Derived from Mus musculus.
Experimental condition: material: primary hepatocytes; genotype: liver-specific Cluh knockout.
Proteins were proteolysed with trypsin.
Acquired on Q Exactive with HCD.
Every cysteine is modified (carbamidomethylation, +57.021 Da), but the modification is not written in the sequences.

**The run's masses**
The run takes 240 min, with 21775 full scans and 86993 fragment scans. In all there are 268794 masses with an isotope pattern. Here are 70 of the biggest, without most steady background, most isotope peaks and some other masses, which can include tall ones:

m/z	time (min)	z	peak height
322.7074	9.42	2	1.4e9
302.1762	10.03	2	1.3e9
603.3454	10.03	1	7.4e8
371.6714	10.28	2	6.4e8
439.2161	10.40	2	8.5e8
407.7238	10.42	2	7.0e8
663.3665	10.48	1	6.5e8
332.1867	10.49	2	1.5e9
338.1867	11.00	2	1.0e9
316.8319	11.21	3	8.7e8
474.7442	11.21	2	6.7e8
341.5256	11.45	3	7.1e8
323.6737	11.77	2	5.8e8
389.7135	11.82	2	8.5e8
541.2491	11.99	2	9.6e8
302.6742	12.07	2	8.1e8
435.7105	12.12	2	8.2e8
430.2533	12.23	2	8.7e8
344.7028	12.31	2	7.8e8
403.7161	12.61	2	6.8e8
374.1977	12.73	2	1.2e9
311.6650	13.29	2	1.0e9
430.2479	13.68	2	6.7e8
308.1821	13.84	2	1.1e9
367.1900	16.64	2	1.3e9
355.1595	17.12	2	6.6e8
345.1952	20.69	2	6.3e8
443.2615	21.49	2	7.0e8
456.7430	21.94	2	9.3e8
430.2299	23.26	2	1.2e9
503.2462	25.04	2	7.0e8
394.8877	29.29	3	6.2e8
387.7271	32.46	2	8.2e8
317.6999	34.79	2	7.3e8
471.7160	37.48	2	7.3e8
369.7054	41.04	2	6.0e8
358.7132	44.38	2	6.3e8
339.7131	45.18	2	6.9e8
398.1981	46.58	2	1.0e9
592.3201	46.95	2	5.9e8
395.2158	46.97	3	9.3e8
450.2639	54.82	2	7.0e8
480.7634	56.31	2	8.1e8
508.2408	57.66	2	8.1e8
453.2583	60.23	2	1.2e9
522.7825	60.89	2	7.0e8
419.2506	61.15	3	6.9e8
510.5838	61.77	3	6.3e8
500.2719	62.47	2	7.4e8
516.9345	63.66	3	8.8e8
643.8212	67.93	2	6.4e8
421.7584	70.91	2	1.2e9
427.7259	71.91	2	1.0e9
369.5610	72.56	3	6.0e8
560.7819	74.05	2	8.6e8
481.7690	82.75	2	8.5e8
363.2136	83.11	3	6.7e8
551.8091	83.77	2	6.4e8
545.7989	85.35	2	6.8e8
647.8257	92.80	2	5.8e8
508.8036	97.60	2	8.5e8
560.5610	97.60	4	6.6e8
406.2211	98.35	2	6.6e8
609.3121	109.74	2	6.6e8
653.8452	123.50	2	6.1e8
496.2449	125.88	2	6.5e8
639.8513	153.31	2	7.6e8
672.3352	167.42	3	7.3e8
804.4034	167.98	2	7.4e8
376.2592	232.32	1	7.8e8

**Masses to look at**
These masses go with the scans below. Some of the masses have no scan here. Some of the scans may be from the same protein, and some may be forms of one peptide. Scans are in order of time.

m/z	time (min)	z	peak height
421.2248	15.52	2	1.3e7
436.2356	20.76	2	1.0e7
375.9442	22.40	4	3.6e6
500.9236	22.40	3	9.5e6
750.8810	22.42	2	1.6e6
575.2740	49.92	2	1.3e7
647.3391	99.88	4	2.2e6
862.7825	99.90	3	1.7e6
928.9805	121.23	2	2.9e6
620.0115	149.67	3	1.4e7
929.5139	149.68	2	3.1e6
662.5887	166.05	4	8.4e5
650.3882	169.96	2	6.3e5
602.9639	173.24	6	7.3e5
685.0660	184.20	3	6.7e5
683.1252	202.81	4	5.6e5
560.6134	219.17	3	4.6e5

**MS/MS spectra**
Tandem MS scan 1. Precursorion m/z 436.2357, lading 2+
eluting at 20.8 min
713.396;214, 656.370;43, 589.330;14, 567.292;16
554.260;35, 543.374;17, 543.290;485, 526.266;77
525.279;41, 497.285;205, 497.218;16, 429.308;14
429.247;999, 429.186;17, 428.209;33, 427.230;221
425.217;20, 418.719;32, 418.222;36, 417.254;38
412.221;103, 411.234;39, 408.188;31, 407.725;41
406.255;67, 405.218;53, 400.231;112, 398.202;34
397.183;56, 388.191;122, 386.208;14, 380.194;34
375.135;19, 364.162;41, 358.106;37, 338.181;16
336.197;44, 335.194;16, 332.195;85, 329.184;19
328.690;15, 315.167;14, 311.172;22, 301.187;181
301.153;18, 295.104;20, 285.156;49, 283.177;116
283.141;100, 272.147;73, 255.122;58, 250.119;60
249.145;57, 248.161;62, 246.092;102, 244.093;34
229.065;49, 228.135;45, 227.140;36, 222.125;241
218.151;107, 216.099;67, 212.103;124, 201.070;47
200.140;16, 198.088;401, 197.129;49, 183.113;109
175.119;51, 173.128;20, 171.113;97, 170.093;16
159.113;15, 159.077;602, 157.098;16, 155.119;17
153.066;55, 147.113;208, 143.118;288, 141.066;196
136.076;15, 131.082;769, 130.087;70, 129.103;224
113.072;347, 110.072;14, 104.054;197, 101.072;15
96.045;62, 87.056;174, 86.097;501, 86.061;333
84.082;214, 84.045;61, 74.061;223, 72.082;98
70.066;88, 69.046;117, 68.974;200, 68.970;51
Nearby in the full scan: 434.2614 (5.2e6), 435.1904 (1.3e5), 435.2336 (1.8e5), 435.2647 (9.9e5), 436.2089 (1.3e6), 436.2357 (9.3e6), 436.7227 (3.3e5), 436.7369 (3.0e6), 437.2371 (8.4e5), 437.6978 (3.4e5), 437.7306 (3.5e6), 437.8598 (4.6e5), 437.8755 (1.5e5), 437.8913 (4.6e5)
Putative peptide: GTGLNPNAK, probability 0.99
From: La-related protein 4 (Larp4, Q8BWW4)
Peaks accounted for: 70.066 (immonium P); 74.061 (immonium T); 84.082 (immonium K-NH3); 86.097 (immonium L/I); 87.056 (immonium N); 129.103 (y1-H2O); 130.087 (y1-NH3); 131.082 (a2); 141.066 (b2-H2O); 143.118 (internal GL-CO); 147.113 (y1); 159.077 (b2); 171.113 (internal GL); 198.088 (b3-H2O); 200.140 (y2-H2O); 212.103 (internal NP); 216.099 (b3); 218.151 (y2); 228.135 (internal LN); 272.147 (y5++); 283.141 (internal PNA); 285.156 (internal GLN); 301.187 (a4); 311.172 (b4-H2O); 315.167 (y3-NH3); 328.690 (y6++); 329.184 (b4); 332.195 (y3); 397.183 (internal NPNA); 407.725 (y8++); 411.234 (y4-H2O); 412.221 (y4-NH3); 425.217 (b5-H2O); 427.230 (precursor-H2O++); 429.247 (y4); 526.266 (y5-NH3); 543.290 (y5); 656.370 (y6); 713.396 (y7)

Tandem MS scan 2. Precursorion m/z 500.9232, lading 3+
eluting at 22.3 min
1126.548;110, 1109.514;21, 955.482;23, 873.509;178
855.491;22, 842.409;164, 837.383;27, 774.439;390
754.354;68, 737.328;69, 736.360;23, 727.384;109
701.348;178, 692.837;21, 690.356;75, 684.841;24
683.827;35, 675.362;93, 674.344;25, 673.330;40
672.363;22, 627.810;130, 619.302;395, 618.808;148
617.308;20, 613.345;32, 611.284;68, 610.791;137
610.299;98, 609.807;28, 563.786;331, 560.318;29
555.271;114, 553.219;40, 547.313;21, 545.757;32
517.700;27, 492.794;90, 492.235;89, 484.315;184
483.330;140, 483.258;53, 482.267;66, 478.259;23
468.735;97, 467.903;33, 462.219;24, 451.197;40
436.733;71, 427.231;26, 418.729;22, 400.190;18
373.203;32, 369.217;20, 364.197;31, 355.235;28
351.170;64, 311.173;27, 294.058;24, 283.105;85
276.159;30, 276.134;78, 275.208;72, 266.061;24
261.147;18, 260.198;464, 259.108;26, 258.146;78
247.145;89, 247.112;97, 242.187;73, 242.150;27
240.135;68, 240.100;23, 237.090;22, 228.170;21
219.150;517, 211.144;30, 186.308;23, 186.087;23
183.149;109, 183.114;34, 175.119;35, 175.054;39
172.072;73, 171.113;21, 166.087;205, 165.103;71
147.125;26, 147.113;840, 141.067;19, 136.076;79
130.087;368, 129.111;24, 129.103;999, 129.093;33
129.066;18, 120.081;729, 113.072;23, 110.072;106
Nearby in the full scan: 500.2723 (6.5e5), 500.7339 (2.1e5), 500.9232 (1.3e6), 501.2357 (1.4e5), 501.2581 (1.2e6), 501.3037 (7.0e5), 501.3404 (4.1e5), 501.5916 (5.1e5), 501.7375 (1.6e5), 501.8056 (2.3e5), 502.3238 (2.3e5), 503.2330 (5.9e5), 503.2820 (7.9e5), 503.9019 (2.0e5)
Putative peptide: VFQGNLDNNSHKK, probability 0.99
From: Lactadherin (Mfge8, P21956)
Peaks accounted for: 110.072 (immonium H); 120.081 (immonium F); 129.103 (y1-H2O); 130.087 (y1-NH3); 147.113 (y1); 172.072 (internal GN); 186.087 (internal QG); 219.150 (a2); 247.145 (b2); 275.208 (y2); 276.134 (internal FQ); 364.197 (y6++); 467.903 (y12+++); 478.259 (y8++); 482.267 (y4-NH3); 555.271 (y10-NH3++); 563.786 (y10++); 613.345 (y5); 618.808 (y11-H2O++); 619.302 (y11-NH3++); 627.810 (y11++); 692.837 (y12-NH3++); 701.348 (y12++); 727.384 (y6); 842.409 (y7); 955.482 (y8); 1109.514 (y10-NH3); 1126.548 (y10)

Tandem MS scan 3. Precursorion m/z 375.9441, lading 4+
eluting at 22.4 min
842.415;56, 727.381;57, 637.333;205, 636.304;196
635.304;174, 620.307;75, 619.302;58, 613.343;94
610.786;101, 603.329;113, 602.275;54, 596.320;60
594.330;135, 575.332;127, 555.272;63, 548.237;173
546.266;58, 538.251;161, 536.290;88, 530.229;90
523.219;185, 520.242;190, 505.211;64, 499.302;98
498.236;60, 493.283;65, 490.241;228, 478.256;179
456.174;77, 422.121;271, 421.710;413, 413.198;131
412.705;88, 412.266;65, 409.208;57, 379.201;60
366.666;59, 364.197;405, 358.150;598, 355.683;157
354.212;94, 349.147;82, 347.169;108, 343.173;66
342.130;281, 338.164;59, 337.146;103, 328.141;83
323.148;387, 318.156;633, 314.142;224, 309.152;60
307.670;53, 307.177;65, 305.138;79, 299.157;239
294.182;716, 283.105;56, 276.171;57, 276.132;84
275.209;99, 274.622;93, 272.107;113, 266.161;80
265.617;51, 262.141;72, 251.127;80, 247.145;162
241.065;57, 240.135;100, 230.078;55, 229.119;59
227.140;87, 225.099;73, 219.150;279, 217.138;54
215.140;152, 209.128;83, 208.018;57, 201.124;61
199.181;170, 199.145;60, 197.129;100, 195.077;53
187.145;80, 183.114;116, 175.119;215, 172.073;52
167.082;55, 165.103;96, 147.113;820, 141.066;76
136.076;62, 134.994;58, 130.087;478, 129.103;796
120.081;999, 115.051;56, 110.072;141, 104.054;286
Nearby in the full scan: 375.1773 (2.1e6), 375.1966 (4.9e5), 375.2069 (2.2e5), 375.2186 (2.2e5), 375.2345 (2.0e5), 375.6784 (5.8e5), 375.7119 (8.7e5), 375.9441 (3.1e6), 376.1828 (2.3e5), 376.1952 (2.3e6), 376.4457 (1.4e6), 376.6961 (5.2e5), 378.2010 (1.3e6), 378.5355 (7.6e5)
Same neutral mass as scan 2, in a different charge state and at about the same time. Recurring here: that scan's b2, y1, y2, y5, y6, y6++, y7 and y8++.
Putative peptide: VFQGNLDNNSHKK, probability 0.99
From: Lactadherin (Mfge8, P21956)
Peaks accounted for: 110.072 (immonium H); 120.081 (immonium F); 129.103 (y1-H2O); 130.087 (y1-NH3); 147.113 (y1); 219.150 (a2); 247.145 (b2); 275.209 (y2); 307.177 (y5++); 355.683 (y6-NH3++); 364.197 (y6++); 412.266 (y3); 412.705 (y7-H2O++); 413.198 (y7-NH3++); 421.710 (y7++); 478.256 (y8++); 499.302 (y4); 546.266 (b5); 555.272 (y10-NH3++); 596.320 (y5-NH3); 613.343 (y5); 619.302 (y11-NH3++); 727.381 (y6); 842.415 (y7)

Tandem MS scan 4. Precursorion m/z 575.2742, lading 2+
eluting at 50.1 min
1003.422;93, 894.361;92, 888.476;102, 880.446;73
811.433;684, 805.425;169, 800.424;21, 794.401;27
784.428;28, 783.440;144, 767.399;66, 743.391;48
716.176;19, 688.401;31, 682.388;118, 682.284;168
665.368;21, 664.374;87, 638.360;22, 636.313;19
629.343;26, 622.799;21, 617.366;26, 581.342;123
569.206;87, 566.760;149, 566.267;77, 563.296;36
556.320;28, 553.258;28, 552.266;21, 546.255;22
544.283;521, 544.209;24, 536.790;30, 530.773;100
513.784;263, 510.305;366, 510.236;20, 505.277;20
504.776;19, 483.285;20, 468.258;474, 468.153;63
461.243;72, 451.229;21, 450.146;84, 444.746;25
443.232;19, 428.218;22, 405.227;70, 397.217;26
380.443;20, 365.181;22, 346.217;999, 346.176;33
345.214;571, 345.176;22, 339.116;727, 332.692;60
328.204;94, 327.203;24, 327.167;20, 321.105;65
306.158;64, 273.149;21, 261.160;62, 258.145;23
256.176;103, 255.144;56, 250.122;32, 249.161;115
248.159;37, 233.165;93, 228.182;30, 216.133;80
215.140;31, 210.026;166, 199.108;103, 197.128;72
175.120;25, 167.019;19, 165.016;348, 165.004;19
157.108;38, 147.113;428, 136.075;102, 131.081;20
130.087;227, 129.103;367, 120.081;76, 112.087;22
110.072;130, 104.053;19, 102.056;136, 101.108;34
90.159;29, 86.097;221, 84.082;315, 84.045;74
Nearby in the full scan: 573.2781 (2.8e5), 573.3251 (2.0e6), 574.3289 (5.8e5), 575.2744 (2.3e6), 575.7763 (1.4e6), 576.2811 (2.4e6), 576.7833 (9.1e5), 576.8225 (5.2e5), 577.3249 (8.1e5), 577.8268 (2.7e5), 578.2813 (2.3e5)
Putative peptide: unknown

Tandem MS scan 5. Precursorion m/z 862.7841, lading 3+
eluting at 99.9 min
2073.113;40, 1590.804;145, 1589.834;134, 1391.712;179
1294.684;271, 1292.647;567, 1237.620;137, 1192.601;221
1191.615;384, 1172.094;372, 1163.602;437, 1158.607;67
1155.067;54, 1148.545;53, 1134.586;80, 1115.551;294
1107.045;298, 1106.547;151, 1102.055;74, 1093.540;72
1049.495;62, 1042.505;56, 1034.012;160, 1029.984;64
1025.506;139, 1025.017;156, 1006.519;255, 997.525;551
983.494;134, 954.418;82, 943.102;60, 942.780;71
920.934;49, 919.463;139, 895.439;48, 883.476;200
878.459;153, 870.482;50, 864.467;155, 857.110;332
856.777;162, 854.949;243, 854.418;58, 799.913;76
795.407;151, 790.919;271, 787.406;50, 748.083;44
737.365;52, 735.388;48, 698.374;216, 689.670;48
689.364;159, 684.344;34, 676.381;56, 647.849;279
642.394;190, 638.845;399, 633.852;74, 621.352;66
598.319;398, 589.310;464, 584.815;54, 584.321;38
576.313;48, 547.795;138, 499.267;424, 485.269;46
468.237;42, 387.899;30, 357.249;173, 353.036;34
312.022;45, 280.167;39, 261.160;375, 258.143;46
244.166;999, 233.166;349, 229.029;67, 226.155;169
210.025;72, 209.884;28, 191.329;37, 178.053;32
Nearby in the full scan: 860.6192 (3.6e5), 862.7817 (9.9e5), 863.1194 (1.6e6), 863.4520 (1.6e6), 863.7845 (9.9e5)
Putative peptide: IFLSERHNPTVTGQQEQTYLPK, probability 0.99
From: La-related protein 4 (Larp4, Q8BWW4)
Peaks accounted for: 226.155 (y2-H2O); 233.166 (a2); 244.166 (y2); 258.143 (internal VTG); 261.160 (b2); 357.249 (y3); 499.267 (b8++); 547.795 (b9++); 589.310 (b10-H2O++); 598.319 (b10++); 621.352 (y5); 638.845 (b11-H2O++); 647.849 (b11++); 689.364 (b12-H2O++); 698.374 (b12++); 790.919 (b14++); 795.407 (y14++); 854.949 (b15++); 856.777 (precursor-H2O+++); 857.110 (precursor-NH3+++); 878.459 (y7); 883.476 (b7); 919.463 (b16++); 983.494 (b17++); 997.525 (b8); 1006.519 (y8); 1025.017 (b18-H2O++); 1025.506 (b18-NH3++); 1034.012 (b18++); 1106.547 (b19-H2O++); 1107.045 (y19++); 1115.551 (b19++); 1134.586 (y9); 1155.067 (y20-NH3++); 1163.602 (y20++); 1172.094 (b20++); 1191.615 (y10); 1292.647 (y11); 1294.684 (b11); 1391.712 (y12); 1589.834 (y14)

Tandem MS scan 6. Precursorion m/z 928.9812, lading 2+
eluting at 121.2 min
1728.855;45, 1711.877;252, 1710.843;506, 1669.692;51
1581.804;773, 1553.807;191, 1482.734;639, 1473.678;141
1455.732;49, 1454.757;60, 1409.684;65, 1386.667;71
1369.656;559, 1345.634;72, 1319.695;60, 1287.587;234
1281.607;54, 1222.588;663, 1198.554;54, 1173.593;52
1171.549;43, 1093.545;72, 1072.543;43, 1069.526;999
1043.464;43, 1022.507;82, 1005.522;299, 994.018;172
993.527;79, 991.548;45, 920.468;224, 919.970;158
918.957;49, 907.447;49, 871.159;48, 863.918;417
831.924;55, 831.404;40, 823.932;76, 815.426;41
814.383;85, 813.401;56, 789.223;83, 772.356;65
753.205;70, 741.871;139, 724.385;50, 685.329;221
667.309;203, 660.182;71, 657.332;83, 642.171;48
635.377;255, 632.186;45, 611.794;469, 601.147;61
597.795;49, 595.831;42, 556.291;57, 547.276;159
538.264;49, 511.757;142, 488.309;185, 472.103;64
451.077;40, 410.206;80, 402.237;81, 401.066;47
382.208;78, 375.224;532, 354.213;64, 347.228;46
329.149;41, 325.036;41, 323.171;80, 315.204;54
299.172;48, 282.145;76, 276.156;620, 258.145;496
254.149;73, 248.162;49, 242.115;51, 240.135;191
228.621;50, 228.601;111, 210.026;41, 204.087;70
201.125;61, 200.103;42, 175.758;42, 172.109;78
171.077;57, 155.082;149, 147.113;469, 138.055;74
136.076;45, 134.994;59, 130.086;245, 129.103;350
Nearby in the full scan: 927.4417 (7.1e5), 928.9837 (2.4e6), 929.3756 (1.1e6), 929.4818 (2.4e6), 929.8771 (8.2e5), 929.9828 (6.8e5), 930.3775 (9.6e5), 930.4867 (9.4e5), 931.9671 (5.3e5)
Putative peptide: KPVYDGGSMITGYIVEK, probability 0.50
From: Titin (Ttn, A2ASS6), if the peptide is right
Peaks accounted for: 129.103 (y1-H2O); 130.086 (y1-NH3); 136.076 (immonium Y); 147.113 (y1); 258.145 (y2-H2O); 276.156 (y2); 375.224 (y3); 488.309 (y4); 685.329 (b13++); 741.871 (b14++); 919.970 (precursor-H2O++); 920.468 (precursor-NH3++); 1369.656 (b13); 1482.734 (b14); 1553.807 (a15); 1581.804 (b15); 1710.843 (b16); 1728.855 (y16)

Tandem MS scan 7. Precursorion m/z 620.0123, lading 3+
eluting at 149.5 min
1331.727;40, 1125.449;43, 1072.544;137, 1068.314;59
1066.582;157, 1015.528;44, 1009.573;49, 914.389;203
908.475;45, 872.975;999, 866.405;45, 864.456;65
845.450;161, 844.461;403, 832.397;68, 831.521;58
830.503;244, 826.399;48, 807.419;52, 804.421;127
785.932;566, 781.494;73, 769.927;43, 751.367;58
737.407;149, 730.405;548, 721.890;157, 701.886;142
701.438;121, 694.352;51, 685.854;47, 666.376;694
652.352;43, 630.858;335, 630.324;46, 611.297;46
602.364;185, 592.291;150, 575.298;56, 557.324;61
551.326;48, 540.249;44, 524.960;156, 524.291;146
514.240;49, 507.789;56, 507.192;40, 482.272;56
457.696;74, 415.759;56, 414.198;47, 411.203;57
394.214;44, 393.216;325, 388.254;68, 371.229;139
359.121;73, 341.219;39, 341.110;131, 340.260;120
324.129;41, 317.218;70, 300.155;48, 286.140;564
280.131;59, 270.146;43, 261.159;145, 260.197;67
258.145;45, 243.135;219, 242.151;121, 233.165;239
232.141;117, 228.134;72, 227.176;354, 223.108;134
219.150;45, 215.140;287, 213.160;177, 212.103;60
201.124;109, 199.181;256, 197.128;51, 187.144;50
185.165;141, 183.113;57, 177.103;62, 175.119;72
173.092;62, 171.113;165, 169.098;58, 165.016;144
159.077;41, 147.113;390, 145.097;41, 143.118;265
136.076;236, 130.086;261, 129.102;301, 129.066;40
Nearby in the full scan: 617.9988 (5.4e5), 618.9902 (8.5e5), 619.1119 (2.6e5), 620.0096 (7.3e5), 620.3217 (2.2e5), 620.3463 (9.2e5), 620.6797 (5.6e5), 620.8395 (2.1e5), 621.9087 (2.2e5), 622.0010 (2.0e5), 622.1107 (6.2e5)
Putative peptide: IGDLQAFVGRDAGGIAGLK, probability 0.99
From: Amino acid transporter heavy chain SLC3A2 (Slc3a2, P10852)
Peaks accounted for: 129.102 (y1-H2O); 130.086 (y1-NH3); 143.118 (a2); 147.113 (y1); 171.113 (b2); 228.134 (internal GGI); 242.151 (internal GIA); 258.145 (a3); 260.197 (y2); 286.140 (b3); 317.218 (y3); 371.229 (y4-NH3); 388.254 (y4); 414.198 (internal GDLQ); 507.789 (y11++); 557.324 (y12++); 630.858 (y13++); 666.376 (y14++); 721.890 (y15-NH3++); 730.405 (y15++); 844.461 (b8); 864.456 (y18-NH3++); 872.975 (y18++)

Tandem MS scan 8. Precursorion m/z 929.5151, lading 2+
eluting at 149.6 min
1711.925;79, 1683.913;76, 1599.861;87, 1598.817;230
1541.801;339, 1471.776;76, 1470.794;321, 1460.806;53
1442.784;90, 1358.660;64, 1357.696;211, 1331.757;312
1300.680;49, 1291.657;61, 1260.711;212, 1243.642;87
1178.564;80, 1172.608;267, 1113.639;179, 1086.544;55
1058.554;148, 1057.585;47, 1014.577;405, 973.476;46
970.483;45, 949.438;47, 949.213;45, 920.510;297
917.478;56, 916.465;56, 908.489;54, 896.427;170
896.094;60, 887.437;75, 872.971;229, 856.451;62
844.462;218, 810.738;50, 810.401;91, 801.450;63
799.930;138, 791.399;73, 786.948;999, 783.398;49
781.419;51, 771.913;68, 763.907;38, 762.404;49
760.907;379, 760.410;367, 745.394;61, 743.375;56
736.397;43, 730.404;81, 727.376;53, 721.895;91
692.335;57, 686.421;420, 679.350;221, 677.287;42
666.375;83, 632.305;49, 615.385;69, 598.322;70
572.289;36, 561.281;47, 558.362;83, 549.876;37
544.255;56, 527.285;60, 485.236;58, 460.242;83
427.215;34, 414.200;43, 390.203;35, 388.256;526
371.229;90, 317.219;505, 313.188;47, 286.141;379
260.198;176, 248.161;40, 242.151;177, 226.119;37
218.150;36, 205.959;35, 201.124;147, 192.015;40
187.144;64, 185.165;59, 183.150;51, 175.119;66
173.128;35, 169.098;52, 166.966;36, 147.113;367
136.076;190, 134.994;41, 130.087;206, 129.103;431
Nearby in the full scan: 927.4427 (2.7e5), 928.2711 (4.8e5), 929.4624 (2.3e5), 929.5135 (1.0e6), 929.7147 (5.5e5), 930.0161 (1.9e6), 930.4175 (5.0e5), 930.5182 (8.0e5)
Same neutral mass as scan 7, in a different charge state and at about the same time. Recurring here: scan 7's b8, y1, y2, y3, y4, y14++, y15++ and y18++.
Putative peptide: IGDLQAFVGRDAGGIAGLK, probability 0.99
From: Amino acid transporter heavy chain SLC3A2 (Slc3a2, P10852)
Peaks accounted for: 129.103 (y1-H2O); 130.087 (y1-NH3); 147.113 (y1); 242.151 (internal LQ); 260.198 (y2); 286.141 (b3); 313.188 (internal LQA); 317.219 (y3); 371.229 (y4-NH3); 388.256 (y4); 414.200 (internal GDLQ); 527.285 (b5); 558.362 (y6); 598.322 (b6); 615.385 (y7); 666.375 (y14++); 679.350 (b14++); 686.421 (y8); 721.895 (y15-NH3++); 727.376 (b7-H2O); 730.404 (y15++); 745.394 (b7); 762.404 (b16-H2O++); 786.948 (y16++); 791.399 (b17-NH3++); 799.930 (b17++); 801.450 (y9); 844.462 (b8); 856.451 (b18++); 872.971 (y18++); 920.510 (precursor-H2O++); 1014.577 (y11); 1057.585 (b10); 1113.639 (y12); 1172.608 (b11); 1243.642 (b12); 1260.711 (y13); 1300.680 (b13); 1331.757 (y14); 1357.696 (b14); 1442.784 (y15-NH3); 1470.794 (b15); 1541.801 (b16); 1598.817 (b17); 1683.913 (a18); 1711.925 (b18)

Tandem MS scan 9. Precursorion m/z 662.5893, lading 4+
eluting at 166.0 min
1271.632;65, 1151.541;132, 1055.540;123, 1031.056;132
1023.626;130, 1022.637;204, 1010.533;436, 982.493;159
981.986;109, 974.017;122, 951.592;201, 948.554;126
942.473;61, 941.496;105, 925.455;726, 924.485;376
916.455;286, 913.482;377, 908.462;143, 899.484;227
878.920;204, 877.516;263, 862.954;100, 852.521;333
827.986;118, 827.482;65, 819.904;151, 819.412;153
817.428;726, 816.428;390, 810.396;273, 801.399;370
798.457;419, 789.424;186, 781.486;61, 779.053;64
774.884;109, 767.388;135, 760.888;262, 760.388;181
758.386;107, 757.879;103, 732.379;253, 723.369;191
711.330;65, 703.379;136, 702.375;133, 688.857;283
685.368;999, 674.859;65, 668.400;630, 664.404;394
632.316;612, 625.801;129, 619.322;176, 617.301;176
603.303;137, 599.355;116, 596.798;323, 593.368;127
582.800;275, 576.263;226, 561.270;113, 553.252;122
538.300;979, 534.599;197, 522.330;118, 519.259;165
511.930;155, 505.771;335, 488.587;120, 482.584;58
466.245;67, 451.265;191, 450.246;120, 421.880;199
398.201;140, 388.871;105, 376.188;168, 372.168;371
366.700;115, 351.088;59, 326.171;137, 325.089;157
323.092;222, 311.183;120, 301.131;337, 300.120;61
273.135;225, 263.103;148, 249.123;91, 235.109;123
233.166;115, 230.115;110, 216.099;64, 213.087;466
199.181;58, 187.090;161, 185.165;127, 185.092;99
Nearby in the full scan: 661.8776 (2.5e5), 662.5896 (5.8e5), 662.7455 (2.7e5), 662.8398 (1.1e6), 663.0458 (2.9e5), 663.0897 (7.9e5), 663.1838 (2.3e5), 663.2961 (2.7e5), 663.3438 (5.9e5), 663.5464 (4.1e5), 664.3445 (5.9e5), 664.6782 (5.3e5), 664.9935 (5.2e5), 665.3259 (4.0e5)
Putative peptide: ERSLLHGDFHALSSSPDLFSYIR, probability 0.99
From: Amino acid transporter heavy chain SLC3A2 (Slc3a2, P10852)
Peaks accounted for: 300.120 (internal SPD); 326.171 (internal PDL); 376.188 (internal DLF); 398.201 (b10+++); 421.880 (b11+++); 451.265 (y3); 488.587 (b13+++); 505.771 (y8++); 519.259 (b9-H2O++); 538.300 (y4); 596.798 (b10++); 599.355 (b5); 617.301 (b17+++); 632.316 (b11++); 685.368 (y5); 688.857 (b12++); 723.369 (b13-H2O++); 732.379 (b13++); 767.388 (b14-NH3++); 798.457 (y6); 810.396 (b15-H2O++); 819.412 (b15++); 908.462 (b8); 913.482 (y7); 925.455 (b17++); 981.986 (b18++); 982.493 (b18++ isotope); 1010.533 (y8); 1055.540 (b9); 1271.632 (y11)

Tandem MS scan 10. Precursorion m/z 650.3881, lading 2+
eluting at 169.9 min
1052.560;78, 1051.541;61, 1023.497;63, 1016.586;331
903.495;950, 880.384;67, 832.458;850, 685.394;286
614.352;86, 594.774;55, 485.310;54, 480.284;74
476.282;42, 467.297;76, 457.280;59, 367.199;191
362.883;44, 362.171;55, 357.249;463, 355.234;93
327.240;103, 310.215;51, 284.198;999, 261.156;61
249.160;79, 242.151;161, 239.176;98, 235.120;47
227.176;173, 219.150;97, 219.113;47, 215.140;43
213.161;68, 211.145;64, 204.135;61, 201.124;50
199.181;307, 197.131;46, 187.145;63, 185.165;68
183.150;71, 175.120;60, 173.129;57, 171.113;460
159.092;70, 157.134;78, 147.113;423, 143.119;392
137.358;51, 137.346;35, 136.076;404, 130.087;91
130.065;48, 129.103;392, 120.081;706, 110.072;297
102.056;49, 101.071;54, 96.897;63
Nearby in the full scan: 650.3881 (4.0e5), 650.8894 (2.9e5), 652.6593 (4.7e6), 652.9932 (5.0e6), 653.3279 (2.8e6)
Putative peptide: GLLLAFAEQPIK, probability 0.99
From: FGGY carbohydrate kinase domain-containing protein (Fggy, A2AJL3)
Peaks accounted for: 101.071 (immonium Q); 102.056 (immonium E); 120.081 (immonium F); 129.103 (y1-H2O); 130.087 (y1-NH3); 143.119 (a2); 147.113 (y1); 171.113 (b2); 183.150 (internal PI-CO); 199.181 (internal LL-CO); 211.145 (internal PI); 219.113 (internal AF); 227.176 (internal LL); 284.198 (b3); 357.249 (y3); 467.297 (y4-H2O); 485.310 (y4); 614.352 (y5); 685.394 (y6); 832.458 (y7); 903.495 (y8); 1016.586 (y9)

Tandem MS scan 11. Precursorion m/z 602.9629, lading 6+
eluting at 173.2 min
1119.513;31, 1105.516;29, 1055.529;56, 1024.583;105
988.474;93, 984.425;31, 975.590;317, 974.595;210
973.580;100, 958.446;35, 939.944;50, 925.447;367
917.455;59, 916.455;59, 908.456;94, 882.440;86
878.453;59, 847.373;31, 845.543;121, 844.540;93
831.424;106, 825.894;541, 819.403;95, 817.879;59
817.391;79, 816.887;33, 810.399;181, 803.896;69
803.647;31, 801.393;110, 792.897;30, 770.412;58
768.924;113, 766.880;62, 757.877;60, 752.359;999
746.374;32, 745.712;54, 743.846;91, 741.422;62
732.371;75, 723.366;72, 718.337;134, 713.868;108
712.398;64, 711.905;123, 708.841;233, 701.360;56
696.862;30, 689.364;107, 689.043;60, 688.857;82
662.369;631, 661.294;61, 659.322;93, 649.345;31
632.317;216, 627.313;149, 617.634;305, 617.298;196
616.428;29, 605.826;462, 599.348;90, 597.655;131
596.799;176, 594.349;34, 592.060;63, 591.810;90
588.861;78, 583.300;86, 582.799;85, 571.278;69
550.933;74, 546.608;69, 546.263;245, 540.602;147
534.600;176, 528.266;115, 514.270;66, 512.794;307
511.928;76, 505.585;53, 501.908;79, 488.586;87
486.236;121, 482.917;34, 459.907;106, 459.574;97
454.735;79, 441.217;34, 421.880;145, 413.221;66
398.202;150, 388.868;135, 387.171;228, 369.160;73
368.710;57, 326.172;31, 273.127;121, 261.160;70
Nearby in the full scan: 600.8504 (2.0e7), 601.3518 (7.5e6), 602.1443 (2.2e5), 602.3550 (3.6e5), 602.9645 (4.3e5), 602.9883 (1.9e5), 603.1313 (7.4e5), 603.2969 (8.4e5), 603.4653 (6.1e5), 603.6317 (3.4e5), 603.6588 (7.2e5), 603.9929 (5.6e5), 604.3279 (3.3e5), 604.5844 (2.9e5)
Relative to scan 9, the neutral mass is about 965.41 Da heavier. Recurring here: scan 9's b11++, b11+++, b12++, b13++, b13+++, b15++, b17++ and b17+++. Shifted by that mass, divided by the ion's charge: scan 9's y8++ to 988.474 (y15++ here).
Putative peptide: ERSLLHGDFHALSSSPDLFSYIRHWDQNER, probability 0.99
From: Amino acid transporter heavy chain SLC3A2 (Slc3a2, P10852)
Peaks accounted for: 261.160 (internal LF); 326.172 (internal PDL); 368.710 (b6++); 398.202 (b10+++); 421.880 (b11+++); 454.735 (b8++); 459.574 (b12+++); 459.907 (b12+++ isotope); 488.586 (b13+++); 501.908 (y11+++); 528.266 (b9++); 546.263 (y4); 546.608 (b15+++); 550.933 (y12+++); 596.799 (b10++); 599.348 (b5); 617.298 (b17+++); 617.634 (b17+++ isotope); 627.313 (y9++); 632.317 (b11++); 659.322 (y15+++); 661.294 (y5); 688.857 (b12++); 689.364 (b12++ isotope); 708.841 (y10++); 723.366 (b13-H2O++); 732.371 (b13++); 743.846 (y11-NH3++); 752.359 (y11++); 766.880 (b14-H2O++); 810.399 (b15-H2O++); 816.887 (y12-H2O++); 817.391 (y12-NH3++); 819.403 (b15++); 825.894 (y12++); 847.373 (y6); 882.440 (y13++); 908.456 (b8); 916.455 (b17-H2O++); 925.447 (b17++); 939.944 (y14++); 984.425 (y7); 988.474 (y15++); 1055.529 (b9)

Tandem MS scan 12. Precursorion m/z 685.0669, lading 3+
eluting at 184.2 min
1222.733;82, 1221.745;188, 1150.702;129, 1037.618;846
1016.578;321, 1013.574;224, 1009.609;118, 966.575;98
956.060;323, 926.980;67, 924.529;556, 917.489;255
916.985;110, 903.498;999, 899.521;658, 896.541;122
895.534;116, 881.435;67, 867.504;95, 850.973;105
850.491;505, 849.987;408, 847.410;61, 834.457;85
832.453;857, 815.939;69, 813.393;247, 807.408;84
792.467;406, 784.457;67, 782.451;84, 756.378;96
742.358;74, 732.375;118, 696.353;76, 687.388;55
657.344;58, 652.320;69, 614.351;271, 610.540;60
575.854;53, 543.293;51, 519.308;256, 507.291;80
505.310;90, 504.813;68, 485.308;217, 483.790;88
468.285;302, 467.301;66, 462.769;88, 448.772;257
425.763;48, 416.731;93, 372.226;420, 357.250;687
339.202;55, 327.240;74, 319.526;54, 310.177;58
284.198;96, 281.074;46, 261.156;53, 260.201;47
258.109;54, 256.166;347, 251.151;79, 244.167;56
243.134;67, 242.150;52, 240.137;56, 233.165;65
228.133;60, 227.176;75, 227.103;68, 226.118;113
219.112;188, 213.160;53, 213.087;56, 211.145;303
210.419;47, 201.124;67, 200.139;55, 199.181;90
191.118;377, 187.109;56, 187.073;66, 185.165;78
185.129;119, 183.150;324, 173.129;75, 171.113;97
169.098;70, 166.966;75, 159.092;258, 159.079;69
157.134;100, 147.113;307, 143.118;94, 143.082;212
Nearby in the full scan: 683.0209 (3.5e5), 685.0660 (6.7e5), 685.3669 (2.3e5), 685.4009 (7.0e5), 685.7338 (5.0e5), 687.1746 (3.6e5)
Relative to scan 10, this peptide measures about 753.42 Da heavier. The peaks in common include scan 10's y1, y3, y4, y5, y7, y8 and y9. Moved by the same mass: that scan's b2 to 924.529 (b9 here), b3 to 1037.618 (b10 here).
Putative peptide: AALVDQRGLLLAFAEQPIK, probability 0.99
From: FGGY carbohydrate kinase domain-containing protein (Fggy, A2AJL3)
Peaks accounted for: 143.082 (b2); 143.118 (internal GL-CO); 147.113 (y1); 157.134 (internal AL-CO); 171.113 (internal GL); 183.150 (internal PI-CO); 185.129 (internal AL); 185.165 (internal LV-CO); 191.118 (internal AF-CO); 199.181 (internal LL-CO); 211.145 (internal PI); 213.160 (internal LV); 219.112 (internal AF); 226.118 (internal QP); 227.176 (internal LL); 256.166 (b3); 258.109 (internal EQ); 260.201 (y2); 284.198 (internal ALV); 339.202 (internal QPI); 357.250 (y3); 416.731 (y7++); 462.769 (b9++); 467.301 (y4-H2O); 468.285 (y4-NH3); 485.308 (y4); 519.308 (b10++); 575.854 (b11++); 614.351 (y5); 792.467 (y14++); 832.453 (y7); 849.987 (y15++); 850.491 (y15++ isotope); 899.521 (y16++); 903.498 (y8); 924.529 (b9); 956.060 (y17++); 1016.578 (y9); 1037.618 (b10); 1150.702 (b11); 1221.745 (b12)

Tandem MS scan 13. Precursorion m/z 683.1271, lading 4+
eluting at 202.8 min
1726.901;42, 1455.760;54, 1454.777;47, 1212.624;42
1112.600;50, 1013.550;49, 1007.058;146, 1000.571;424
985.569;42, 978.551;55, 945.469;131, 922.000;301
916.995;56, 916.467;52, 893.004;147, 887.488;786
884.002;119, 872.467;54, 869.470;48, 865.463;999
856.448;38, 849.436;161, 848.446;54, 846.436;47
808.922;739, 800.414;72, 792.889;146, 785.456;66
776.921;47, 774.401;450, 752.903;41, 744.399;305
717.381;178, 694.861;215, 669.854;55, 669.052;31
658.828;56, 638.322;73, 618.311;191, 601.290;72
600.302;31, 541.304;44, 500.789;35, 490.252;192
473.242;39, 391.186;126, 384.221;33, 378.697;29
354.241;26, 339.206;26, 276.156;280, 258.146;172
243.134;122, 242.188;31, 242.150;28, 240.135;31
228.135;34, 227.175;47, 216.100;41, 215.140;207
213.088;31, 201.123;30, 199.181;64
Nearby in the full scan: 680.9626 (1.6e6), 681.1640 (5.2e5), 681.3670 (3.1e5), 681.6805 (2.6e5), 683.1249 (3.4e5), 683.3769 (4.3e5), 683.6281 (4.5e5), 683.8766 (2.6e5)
Putative peptide: KLTTNTDLILEVLRSSPMVQVDEK, probability 0.99
From: La-related protein 4 (Larp4, Q8BWW4)
Peaks accounted for: 199.181 (internal LI-CO); 215.140 (internal LT); 216.100 (internal TN); 227.175 (internal LI); 228.135 (internal VQ); 242.188 (b2); 243.134 (internal LE); 258.146 (y2-H2O); 276.156 (y2); 378.697 (b7-H2O++); 391.186 (y3); 473.242 (y8++); 490.252 (y4); 500.789 (b9++); 541.304 (b5-NH3); 600.302 (y5-H2O); 601.290 (y5-NH3); 618.311 (y5); 638.322 (y11++); 694.861 (y12++); 717.381 (y6); 744.399 (y13++); 774.401 (b7); 800.414 (y14-NH3++); 808.922 (y14++); 856.448 (y15-H2O++); 865.463 (y15++); 869.470 (b8-H2O); 884.002 (b16-H2O++); 887.488 (b8); 893.004 (b16++); 922.000 (y16++); 945.469 (y8); 978.551 (y17++); 1000.571 (b9); 1007.058 (b18++)

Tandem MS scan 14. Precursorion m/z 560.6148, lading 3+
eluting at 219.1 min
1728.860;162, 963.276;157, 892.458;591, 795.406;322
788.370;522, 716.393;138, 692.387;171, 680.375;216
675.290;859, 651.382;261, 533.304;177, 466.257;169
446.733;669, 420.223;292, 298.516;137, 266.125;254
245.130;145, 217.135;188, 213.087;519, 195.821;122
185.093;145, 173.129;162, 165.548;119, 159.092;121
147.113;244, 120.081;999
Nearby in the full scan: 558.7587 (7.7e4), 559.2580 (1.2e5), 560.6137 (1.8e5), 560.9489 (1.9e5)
Putative peptide: AGHFFDLPDFLSWK, probability 0.99
From: FGGY carbohydrate kinase domain-containing protein (Fggy, A2AJL3)
Peaks accounted for: 120.081 (immonium F); 147.113 (y1); 159.092 (immonium W); 185.093 (internal PD-CO); 213.087 (internal PD); 266.125 (b3); 420.223 (y3); 446.733 (y7++); 533.304 (y4); 675.290 (b6); 680.375 (y5); 788.370 (b7); 795.406 (y6); 892.458 (y7)

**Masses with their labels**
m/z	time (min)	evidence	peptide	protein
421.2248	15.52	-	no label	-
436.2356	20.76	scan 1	GTGLNPNAK	Larp4
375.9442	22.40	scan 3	VFQGNLDNNSHKK	Mfge8
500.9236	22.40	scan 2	VFQGNLDNNSHKK	Mfge8
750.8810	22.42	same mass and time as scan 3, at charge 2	VFQGNLDNNSHKK	Mfge8
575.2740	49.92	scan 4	no label	-
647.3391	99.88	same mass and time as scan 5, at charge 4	IFLSERHNPTVTGQQEQTYLPK	Larp4
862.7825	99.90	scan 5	IFLSERHNPTVTGQQEQTYLPK	Larp4
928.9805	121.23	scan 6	KPVYDGGSMITGYIVEK (uncertain)	Ttn, if the peptide is right
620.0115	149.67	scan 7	IGDLQAFVGRDAGGIAGLK	Slc3a2
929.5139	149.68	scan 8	IGDLQAFVGRDAGGIAGLK	Slc3a2
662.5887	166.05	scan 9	ERSLLHGDFHALSSSPDLFSYIR	Slc3a2
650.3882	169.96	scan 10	GLLLAFAEQPIK	Fggy
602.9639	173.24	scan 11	ERSLLHGDFHALSSSPDLFSYIRHWDQNER	Slc3a2
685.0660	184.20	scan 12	AALVDQRGLLLAFAEQPIK	Fggy
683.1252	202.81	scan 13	KLTTNTDLILEVLRSSPMVQVDEK	Larp4
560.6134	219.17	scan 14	AGHFFDLPDFLSWK	Fggy

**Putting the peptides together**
- Scans 1, 5 and 13: 3 peptides of La-related protein 4 (Larp4, Q8BWW4). These scans cover residues 11-19, 161-184 and 402-423 of its 719 residues.
- Scans 7, 8, 9 and 11: 3 peptides of Amino acid transporter heavy chain SLC3A2 (Slc3a2, P10852). These scans cover residues 120-138 and 426-455 of its 526 residues.
- Scans 10, 12 and 14: 3 peptides of FGGY carbohydrate kinase domain-containing protein (Fggy, A2AJL3). These scans cover residues 25-43 and 166-179 of its 552 residues.